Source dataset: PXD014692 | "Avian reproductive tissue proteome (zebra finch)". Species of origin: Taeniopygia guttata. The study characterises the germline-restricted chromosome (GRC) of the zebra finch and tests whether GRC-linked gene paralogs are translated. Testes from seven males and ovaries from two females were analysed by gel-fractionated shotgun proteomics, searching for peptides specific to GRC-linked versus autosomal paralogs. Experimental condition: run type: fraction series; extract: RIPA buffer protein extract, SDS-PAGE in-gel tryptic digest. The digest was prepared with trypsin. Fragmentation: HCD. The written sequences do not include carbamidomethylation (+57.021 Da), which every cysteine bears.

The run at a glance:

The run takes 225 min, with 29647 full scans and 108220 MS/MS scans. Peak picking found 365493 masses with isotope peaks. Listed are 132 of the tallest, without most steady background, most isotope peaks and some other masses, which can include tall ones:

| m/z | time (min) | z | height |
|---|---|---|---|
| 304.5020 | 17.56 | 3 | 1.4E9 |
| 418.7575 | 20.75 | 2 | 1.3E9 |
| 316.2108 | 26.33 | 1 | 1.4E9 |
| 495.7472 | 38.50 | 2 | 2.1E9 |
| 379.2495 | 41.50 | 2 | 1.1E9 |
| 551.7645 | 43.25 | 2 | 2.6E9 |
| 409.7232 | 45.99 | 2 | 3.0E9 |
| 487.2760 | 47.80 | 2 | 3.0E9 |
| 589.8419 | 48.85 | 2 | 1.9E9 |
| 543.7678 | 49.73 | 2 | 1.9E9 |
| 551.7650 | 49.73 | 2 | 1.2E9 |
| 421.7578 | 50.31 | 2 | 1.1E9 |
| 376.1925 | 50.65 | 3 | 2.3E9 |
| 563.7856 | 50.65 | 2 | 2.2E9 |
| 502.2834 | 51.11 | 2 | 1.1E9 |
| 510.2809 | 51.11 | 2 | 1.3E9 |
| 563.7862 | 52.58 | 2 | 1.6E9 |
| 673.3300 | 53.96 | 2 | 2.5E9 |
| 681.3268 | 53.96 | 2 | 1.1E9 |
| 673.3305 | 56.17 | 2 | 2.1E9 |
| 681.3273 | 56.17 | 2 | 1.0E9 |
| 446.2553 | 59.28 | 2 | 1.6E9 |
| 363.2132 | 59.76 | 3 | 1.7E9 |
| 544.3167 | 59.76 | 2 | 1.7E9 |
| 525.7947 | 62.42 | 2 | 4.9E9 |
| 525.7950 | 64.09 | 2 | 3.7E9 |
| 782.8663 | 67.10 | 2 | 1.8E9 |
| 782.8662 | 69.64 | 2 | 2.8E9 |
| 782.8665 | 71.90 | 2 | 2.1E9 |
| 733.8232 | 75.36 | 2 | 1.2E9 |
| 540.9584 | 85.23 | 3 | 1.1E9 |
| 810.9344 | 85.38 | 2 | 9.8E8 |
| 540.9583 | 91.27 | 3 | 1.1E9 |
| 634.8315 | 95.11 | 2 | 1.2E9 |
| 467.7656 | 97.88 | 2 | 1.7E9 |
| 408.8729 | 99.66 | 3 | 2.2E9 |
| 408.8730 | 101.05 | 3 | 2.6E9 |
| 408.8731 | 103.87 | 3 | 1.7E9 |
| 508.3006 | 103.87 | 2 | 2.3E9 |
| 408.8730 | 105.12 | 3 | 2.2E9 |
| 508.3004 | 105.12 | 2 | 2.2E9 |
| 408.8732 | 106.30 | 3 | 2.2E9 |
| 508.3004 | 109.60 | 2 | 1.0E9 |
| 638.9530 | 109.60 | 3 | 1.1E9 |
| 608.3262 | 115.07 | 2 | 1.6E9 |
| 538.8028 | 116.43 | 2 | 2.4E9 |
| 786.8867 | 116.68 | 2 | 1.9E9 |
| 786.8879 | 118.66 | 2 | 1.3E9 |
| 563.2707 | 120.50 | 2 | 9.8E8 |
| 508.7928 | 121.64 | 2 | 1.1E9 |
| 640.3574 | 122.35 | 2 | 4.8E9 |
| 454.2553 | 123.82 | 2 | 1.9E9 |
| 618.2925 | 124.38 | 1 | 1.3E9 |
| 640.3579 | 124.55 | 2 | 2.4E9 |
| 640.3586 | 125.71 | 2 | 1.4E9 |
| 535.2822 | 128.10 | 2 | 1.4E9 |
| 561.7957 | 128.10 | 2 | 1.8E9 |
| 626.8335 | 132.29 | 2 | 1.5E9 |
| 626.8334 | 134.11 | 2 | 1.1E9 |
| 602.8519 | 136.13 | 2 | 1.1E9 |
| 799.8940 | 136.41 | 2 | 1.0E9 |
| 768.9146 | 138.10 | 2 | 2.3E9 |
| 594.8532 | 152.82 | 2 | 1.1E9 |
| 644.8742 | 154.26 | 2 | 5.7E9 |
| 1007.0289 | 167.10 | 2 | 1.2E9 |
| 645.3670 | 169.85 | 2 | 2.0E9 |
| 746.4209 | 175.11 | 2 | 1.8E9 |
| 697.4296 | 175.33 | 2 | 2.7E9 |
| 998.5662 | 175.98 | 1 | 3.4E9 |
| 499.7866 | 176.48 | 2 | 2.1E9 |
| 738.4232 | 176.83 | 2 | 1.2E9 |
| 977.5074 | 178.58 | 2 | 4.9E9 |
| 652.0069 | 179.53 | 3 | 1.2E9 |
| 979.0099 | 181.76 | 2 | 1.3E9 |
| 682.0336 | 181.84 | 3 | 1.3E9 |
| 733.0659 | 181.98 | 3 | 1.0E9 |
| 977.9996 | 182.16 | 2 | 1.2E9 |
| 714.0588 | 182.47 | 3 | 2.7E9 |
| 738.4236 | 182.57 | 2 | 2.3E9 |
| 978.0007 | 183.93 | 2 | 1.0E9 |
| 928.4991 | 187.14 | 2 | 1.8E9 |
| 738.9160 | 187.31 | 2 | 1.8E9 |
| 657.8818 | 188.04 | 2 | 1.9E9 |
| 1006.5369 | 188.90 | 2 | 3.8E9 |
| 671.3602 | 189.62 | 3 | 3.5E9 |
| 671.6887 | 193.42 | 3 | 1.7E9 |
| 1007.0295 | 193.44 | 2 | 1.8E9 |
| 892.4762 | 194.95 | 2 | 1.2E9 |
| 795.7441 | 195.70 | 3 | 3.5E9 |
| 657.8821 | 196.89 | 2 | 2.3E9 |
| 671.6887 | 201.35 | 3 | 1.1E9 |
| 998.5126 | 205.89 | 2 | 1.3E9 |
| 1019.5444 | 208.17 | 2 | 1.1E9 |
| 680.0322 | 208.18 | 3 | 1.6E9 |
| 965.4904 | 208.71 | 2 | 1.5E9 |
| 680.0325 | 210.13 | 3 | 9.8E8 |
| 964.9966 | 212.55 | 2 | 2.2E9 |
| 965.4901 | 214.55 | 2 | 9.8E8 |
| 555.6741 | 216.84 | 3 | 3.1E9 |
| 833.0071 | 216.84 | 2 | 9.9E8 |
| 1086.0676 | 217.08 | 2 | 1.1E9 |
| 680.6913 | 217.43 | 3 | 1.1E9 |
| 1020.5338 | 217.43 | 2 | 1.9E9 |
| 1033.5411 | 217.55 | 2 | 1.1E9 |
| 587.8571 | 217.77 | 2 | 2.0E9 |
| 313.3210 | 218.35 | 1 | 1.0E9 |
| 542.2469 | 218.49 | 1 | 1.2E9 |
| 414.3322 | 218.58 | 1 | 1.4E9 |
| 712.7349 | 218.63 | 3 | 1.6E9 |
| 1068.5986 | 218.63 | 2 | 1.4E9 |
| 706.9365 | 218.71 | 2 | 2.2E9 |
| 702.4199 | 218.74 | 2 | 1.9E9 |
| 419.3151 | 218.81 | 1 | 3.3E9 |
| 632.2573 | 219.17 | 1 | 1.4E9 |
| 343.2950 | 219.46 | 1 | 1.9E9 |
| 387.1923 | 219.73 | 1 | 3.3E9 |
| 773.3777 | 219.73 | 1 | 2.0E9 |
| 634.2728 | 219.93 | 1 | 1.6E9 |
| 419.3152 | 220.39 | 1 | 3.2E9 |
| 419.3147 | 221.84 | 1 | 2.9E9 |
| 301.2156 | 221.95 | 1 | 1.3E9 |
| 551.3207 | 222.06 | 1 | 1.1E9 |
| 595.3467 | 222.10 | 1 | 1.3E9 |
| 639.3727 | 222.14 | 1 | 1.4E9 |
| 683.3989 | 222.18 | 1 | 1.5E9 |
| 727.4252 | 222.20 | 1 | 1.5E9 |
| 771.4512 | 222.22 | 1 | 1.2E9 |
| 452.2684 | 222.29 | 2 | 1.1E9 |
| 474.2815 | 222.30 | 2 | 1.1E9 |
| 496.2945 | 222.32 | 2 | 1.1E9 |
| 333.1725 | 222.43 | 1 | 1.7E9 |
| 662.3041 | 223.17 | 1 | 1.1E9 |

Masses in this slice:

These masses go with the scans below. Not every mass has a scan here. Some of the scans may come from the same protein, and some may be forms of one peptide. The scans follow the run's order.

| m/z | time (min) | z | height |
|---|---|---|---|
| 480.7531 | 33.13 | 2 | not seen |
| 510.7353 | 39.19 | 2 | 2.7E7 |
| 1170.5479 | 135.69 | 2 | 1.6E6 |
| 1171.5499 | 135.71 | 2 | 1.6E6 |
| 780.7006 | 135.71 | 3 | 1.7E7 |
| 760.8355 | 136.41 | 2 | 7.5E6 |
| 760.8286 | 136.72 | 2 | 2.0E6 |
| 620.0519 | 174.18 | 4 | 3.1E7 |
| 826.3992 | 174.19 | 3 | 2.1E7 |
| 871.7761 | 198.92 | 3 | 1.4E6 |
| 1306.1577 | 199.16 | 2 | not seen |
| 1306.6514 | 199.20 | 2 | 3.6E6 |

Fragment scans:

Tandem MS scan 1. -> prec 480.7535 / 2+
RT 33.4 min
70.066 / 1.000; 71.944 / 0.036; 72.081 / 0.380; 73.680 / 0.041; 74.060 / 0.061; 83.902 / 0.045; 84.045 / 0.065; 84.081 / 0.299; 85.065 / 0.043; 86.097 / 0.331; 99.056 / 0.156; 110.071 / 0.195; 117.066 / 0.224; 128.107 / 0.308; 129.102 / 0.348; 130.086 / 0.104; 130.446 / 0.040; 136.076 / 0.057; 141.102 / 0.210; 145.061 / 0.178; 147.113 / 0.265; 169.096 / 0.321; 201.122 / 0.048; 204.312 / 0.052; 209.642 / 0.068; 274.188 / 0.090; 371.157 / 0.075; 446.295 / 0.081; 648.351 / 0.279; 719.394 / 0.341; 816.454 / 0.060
Match: GSPASDVTVK, probability 0.99
Protein: Transthyretin (B5G260)
Explained peaks: 147.11 is y1; 446.30 is y4; 648.35 is y6; 719.39 is y7; 816.45 is y8; 145.06 is b2; 129.10 is y1-H2O; 130.09 is y1-NH3; 117.07 is a2; 141.10 is int PA-CO; 169.10 is int PA; 201.12 is int VT; 371.16 is int PASD; 70.07 is immonium P; 72.08 is immonium V; 74.06 is immonium T; 84.08 is immonium K-NH3

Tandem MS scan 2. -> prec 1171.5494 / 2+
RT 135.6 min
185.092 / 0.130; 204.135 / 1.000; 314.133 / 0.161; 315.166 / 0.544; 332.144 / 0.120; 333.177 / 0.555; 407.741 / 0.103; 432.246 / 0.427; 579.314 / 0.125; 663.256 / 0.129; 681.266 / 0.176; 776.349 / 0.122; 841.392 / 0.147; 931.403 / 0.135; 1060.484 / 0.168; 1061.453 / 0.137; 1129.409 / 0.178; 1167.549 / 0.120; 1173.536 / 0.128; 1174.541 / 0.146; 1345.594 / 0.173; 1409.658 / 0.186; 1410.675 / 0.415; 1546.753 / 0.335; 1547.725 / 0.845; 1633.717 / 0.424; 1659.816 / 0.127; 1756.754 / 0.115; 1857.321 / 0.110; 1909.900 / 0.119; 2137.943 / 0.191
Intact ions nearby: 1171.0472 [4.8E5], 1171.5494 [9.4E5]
Match: TTEYGEIHELTTEEQFVEGK selected as M+2, probability 0.99
Protein: Transthyretin (B5G260)
Explained peaks: 204.14 is y2; 333.18 is y3; 432.25 is y4; 579.31 is y5; 1167.55 is y10; 1409.66 is y12; 1546.75 is y13; 1659.82 is y14; 332.14 is b3; 681.27 is b6; 931.40 is b8; 1173.54 is b10; 1633.72 is b14; 315.17 is y3-H2O; 185.09 is b2-H2O; 314.13 is b3-H2O; 663.26 is b6-H2O; 776.35 is b7-H2O; 1060.48 is b18-NH3(2+); 1174.54 is b10 iso1

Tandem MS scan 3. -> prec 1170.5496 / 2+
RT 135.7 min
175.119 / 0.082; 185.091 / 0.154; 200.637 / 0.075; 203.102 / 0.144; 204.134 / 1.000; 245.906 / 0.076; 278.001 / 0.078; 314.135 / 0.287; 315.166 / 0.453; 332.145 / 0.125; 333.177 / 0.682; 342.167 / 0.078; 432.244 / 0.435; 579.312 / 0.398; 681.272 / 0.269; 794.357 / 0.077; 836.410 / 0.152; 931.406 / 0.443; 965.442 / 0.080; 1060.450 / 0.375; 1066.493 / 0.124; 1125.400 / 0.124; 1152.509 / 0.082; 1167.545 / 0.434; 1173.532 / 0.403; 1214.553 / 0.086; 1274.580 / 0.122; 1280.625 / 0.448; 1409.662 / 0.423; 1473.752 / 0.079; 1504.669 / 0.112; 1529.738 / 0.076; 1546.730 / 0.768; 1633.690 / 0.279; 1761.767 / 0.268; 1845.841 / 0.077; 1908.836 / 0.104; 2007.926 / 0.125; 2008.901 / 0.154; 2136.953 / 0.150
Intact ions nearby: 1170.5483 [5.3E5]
Match: TTEYGEIHELTTEEQFVEGK, probability 0.99
Protein: Transthyretin (B5G260)
Explained peaks: 204.13 is y2; 333.18 is y3; 432.24 is y4; 579.31 is y5; 836.41 is y7; 965.44 is y8; 1066.49 is y9; 1167.55 is y10; 1280.63 is y11; 1409.66 is y12; 1546.73 is y13; 1845.84 is y16; 2008.90 is y17; 203.10 is b2; 332.15 is b3; 681.27 is b6; 794.36 is b7; 931.41 is b8; 1060.45 is b9; 1173.53 is b10; 1274.58 is b11; 1504.67 is b13; 1633.69 is b14; 1761.77 is b15; 1908.84 is b16; 2007.93 is b17; 2136.95 is b18; 315.17 is y3-H2O; 185.09 is b2-H2O; 314.14 is b3-H2O

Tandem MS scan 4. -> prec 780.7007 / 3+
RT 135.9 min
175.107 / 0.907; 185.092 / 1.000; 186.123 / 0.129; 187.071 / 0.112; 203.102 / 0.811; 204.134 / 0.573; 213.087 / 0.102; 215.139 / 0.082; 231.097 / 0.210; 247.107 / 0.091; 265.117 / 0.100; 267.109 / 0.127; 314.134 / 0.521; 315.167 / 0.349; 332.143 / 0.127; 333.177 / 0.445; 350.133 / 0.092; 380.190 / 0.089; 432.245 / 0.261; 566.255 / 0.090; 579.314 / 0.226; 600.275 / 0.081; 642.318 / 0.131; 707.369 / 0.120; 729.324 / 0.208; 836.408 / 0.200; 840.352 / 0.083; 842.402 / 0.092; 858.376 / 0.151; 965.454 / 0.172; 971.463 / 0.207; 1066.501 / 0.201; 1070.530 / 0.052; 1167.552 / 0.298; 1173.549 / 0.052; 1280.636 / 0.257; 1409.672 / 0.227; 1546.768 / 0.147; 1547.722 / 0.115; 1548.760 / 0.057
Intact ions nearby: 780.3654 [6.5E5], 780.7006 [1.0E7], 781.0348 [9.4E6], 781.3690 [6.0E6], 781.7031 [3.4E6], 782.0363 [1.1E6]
Same neutral mass as scan 3, in a different charge state and at about the same time. The peaks in common include that scan's y4, y5, y7, y8, y9, y10, y11 and y12.
Match: TTEYGEIHELTTEEQFVEGK, probability 0.99
Protein: Transthyretin (B5G260)
Explained peaks: 204.13 is y2; 333.18 is y3; 432.25 is y4; 579.31 is y5; 707.37 is y6; 836.41 is y7; 965.45 is y8; 1066.50 is y9; 1167.55 is y10; 1280.64 is y11; 1409.67 is y12; 203.10 is b2; 332.14 is b3; 1173.55 is b10; 186.12 is y2-H2O; 315.17 is y3-H2O; 185.09 is b2-H2O; 314.13 is b3-H2O; 175.11 is a2; 187.07 is int GE; 213.09 is int TE-H2O; 215.14 is int LT; 231.10 is int TE; 267.11 is int HE; 350.13 is int EYG; 380.19 is int EIH

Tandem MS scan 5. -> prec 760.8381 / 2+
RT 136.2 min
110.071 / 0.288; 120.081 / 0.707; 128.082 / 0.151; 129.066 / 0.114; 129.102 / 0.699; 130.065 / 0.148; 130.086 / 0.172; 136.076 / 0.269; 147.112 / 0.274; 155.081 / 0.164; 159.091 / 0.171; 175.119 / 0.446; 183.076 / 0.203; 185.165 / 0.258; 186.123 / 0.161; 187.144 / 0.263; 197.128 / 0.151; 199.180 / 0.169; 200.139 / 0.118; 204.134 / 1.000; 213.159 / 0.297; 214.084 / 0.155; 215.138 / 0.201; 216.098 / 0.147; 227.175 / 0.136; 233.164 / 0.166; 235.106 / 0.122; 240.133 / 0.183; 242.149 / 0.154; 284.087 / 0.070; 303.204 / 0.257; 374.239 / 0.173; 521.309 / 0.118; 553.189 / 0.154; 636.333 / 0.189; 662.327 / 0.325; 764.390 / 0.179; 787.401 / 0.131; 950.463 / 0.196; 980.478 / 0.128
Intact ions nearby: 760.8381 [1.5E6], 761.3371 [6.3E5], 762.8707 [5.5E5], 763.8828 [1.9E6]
Match: [Gln->pyro-Glu]-QAEDGSWQDFAVGK, probability 0.99
Protein: Transthyretin (B5G260)
Explained peaks: 147.11 is y1; 204.13 is y2; 303.20 is y3; 374.24 is y4; 521.31 is y5; 636.33 is y6; 764.39 is y7; 950.46 is y8; 183.08 is b2; 129.10 is y1-H2O; 130.09 is y1-NH3; 186.12 is y2-H2O; 553.19 is b6-H2O; 155.08 is a2; 120.08 is immonium F; 159.09 is immonium W

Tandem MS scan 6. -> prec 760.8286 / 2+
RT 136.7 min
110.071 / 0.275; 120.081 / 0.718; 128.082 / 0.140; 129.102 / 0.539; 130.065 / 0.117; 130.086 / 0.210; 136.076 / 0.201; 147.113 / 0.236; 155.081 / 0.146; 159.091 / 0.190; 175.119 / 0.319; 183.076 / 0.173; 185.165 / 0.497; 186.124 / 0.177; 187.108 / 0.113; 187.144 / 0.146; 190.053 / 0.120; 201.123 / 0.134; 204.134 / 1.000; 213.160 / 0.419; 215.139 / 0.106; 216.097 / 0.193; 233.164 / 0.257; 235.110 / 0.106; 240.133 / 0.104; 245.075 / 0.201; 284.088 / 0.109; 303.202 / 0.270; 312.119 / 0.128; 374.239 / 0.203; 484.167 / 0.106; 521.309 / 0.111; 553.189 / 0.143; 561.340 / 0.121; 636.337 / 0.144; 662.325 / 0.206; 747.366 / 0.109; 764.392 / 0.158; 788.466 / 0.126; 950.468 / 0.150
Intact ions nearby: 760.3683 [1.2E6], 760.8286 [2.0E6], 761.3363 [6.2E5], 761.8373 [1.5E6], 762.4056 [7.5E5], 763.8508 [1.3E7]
Same precursor as scan 5. The peaks in common include that scan's y1, y2, y3, y4, y5, y6, y7 and y8.
Match: [Gln->pyro-Glu]-QAEDGSWQDFAVGK, probability 0.90
Protein: Transthyretin (B5G260)
Explained peaks: 147.11 is y1; 204.13 is y2; 303.20 is y3; 374.24 is y4; 521.31 is y5; 636.34 is y6; 764.39 is y7; 950.47 is y8; 183.08 is b2; 312.12 is b3; 484.17 is b5; 129.10 is y1-H2O; 130.09 is y1-NH3; 186.12 is y2-H2O; 187.11 is y2-NH3; 747.37 is y7-NH3; 553.19 is b6-H2O; 155.08 is a2; 245.08 is int ED; 120.08 is immonium F; 159.09 is immonium W

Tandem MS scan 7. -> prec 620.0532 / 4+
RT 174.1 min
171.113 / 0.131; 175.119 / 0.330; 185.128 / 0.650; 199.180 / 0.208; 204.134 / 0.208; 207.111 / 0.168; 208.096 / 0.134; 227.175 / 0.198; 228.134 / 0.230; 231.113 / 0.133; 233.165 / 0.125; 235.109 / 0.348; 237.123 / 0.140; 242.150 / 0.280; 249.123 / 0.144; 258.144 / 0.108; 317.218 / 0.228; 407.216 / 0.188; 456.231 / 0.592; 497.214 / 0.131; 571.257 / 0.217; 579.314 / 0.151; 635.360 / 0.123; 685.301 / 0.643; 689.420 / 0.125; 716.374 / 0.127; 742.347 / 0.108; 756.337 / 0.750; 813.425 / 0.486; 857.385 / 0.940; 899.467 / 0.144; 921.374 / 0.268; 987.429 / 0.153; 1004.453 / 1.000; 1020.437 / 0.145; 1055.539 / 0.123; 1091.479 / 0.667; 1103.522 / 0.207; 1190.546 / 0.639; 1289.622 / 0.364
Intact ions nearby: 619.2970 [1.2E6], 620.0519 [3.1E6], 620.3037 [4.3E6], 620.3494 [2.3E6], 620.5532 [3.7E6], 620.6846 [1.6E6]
Match: ALGLSAFHEYADVVFTANDSGHR, probability 0.90
Protein: Transthyretin (B5G260)
Explained peaks: 175.12 is y1; 456.23 is y4; 571.26 is y5; 685.30 is y6; 756.34 is y7; 857.39 is y8; 1004.45 is y9; 1103.52 is y10; 185.13 is b2; 242.15 is b3; 987.43 is y9-NH3; 171.11 is int LG; 207.11 is int YA-CO; 231.11 is int FT-H2O; 235.11 is int YA; 249.12 is int FT; 258.14 is int GLS

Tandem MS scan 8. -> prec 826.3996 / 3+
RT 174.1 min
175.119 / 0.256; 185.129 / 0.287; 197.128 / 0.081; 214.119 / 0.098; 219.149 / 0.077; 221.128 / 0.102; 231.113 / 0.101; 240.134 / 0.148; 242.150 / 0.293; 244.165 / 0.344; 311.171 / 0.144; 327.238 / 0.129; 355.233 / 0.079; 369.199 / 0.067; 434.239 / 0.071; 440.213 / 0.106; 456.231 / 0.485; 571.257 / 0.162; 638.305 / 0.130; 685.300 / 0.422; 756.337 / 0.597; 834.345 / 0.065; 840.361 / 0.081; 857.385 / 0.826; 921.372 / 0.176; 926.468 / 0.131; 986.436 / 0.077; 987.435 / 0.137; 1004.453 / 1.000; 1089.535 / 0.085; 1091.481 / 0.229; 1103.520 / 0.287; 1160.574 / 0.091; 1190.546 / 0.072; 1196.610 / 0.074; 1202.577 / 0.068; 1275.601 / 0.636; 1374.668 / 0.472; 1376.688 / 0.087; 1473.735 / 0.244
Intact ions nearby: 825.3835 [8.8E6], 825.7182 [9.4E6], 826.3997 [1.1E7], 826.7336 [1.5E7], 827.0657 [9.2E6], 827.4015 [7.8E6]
Same neutral mass as scan 7, at another charge and at about the same time. The peaks in common include scan 7's y1, y4, y5, y6, y7, y8, y9 and y10.
Match: ALGLSAFHEYADVVFTANDSGHR, probability 0.99
Protein: Transthyretin (B5G260)
Explained peaks: 175.12 is y1; 369.20 is y3; 456.23 is y4; 571.26 is y5; 685.30 is y6; 756.34 is y7; 857.39 is y8; 1004.45 is y9; 1103.52 is y10; 185.13 is b2; 242.15 is b3; 355.23 is b4; 926.47 is b9; 1089.54 is b10; 1160.57 is b11; 1275.60 is b12; 638.31 is b12(2+); 1374.67 is b13; 1473.74 is b14; 840.36 is y8-NH3; 986.44 is y9-H2O; 987.44 is y9-NH3; 327.24 is a4

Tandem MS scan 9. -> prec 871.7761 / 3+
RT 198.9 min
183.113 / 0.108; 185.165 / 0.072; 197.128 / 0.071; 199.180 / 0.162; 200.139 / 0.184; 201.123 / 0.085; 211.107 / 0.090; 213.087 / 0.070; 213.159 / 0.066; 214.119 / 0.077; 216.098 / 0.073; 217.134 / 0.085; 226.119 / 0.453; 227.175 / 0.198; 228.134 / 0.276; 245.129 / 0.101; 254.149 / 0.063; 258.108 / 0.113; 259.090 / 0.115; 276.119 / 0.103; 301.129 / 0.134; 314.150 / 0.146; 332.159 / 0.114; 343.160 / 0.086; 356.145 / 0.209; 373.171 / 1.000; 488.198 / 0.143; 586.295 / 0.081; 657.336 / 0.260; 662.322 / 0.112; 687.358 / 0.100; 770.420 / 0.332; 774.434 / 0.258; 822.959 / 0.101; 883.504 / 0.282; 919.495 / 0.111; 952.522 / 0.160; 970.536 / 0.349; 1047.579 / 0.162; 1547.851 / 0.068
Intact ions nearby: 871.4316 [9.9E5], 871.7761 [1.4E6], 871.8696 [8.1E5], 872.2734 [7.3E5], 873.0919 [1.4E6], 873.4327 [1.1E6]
Match: HYTIAALLSPFSYSTTAVVTDPQE selected as M+2, probability 0.90
Protein: Transthyretin (B5G260)
Explained peaks: 276.12 is y2; 373.17 is y3; 488.20 is y4; 301.13 is b2; 586.30 is b5; 657.34 is b6; 770.42 is b7; 883.50 is b8; 970.54 is b9; 258.11 is y2-H2O; 259.09 is y2-NH3; 356.15 is y3-NH3; 952.52 is b9-H2O; 183.11 is int LS-H2O; 199.18 is int LL-CO; 201.12 is int LS; 213.09 is int DP; 217.13 is int PF-CO; 226.12 is int PQ; 227.18 is int LL; 245.13 is int PF; 314.15 is int SPF-H2O; 332.16 is int SPF

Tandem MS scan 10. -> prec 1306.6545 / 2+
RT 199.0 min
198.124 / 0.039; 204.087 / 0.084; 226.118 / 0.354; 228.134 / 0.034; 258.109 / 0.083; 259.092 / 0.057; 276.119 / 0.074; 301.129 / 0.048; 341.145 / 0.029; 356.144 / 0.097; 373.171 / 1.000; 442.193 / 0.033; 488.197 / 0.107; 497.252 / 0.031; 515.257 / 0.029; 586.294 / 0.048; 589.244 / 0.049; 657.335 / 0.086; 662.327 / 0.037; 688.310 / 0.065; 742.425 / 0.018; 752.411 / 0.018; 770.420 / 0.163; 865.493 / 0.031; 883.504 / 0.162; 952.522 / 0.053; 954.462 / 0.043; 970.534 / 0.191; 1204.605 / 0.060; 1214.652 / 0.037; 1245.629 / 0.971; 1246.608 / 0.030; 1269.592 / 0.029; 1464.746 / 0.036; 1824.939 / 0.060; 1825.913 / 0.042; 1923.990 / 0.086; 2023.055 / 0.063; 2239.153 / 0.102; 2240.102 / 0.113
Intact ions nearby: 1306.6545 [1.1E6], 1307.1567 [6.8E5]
Match: HYTIAALLSPFSYSTTAVVTDPQE selected as M+1, probability 0.99
Protein: Transthyretin (B5G260)
Explained peaks: 276.12 is y2; 373.17 is y3; 488.20 is y4; 589.24 is y5; 688.31 is y6; 301.13 is b2; 515.26 is b4; 586.29 is b5; 657.34 is b6; 770.42 is b7; 883.50 is b8; 970.53 is b9; 1214.65 is b11; 1464.75 is b13; 1824.94 is b17; 1923.99 is b18; 2023.06 is b19; 2239.15 is b21; 258.11 is y2-H2O; 259.09 is y2-NH3; 356.14 is y3-NH3; 497.25 is b4-H2O; 752.41 is b7-H2O; 865.49 is b8-H2O; 952.52 is b9-H2O; 742.43 is a7; 198.12 is int PQ-CO; 226.12 is int PQ; 341.15 is int DPQ; 442.19 is int TDPQ

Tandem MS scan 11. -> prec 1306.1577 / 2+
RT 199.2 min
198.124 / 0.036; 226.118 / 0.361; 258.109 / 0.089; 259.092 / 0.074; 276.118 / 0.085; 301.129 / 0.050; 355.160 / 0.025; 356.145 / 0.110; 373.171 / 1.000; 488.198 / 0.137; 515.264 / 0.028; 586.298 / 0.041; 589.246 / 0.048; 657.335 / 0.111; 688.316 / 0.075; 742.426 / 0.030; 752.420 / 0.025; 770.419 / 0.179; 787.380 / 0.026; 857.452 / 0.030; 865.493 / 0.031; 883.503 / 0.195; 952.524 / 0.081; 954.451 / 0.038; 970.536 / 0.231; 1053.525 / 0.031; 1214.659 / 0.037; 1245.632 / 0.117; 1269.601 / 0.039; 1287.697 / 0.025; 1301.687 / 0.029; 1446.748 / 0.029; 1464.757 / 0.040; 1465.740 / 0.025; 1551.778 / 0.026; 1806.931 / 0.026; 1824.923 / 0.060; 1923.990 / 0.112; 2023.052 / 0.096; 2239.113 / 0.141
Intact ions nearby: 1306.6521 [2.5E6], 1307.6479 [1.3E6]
Match: HYTIAALLSPFSYSTTAVVTDPQE, probability 0.90
Protein: Transthyretin (B5G260)
Explained peaks: 276.12 is y2; 373.17 is y3; 488.20 is y4; 589.25 is y5; 688.32 is y6; 787.38 is y7; 301.13 is b2; 515.26 is b4; 586.30 is b5; 657.34 is b6; 770.42 is b7; 883.50 is b8; 970.54 is b9; 1214.66 is b11; 1301.69 is b12; 1464.76 is b13; 1551.78 is b14; 1824.92 is b17; 1923.99 is b18; 2023.05 is b19; 2239.11 is b21; 258.11 is y2-H2O; 259.09 is y2-NH3; 355.16 is y3-H2O; 356.15 is y3-NH3; 865.49 is b8-H2O; 952.52 is b9-H2O; 1446.75 is b13-H2O; 742.43 is a7; 198.12 is int PQ-CO; 226.12 is int PQ

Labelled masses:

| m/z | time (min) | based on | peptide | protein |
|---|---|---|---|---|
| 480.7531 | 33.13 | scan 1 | GSPASDVTVK | Transthyretin (B5G260) |
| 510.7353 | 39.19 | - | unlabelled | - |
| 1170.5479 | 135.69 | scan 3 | TTEYGEIHELTTEEQFVEGK | Transthyretin (B5G260) |
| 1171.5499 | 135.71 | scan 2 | TTEYGEIHELTTEEQFVEGK selected as M+2 | Transthyretin (B5G260) |
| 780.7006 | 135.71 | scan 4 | TTEYGEIHELTTEEQFVEGK | Transthyretin (B5G260) |
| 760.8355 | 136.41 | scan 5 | [Gln->pyro-Glu]-QAEDGSWQDFAVGK | Transthyretin (B5G260) |
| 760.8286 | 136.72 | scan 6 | [Gln->pyro-Glu]-QAEDGSWQDFAVGK | Transthyretin (B5G260) |
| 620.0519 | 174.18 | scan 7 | ALGLSAFHEYADVVFTANDSGHR | Transthyretin (B5G260) |
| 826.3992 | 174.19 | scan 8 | ALGLSAFHEYADVVFTANDSGHR | Transthyretin (B5G260) |
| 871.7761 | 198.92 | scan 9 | HYTIAALLSPFSYSTTAVVTDPQE selected as M+2 | Transthyretin (B5G260) |
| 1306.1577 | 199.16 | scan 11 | HYTIAALLSPFSYSTTAVVTDPQE | Transthyretin (B5G260) |
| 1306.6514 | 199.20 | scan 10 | HYTIAALLSPFSYSTTAVVTDPQE selected as M+1 | Transthyretin (B5G260) |

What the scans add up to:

- Scans 1, 2, 3, 4, 5, 6, 7, 8, 9, 10 and 11: 5 peptides of Transthyretin (B5G260). These scans cover residues 45-54, 58-91 and 104-150 of its 150 residues.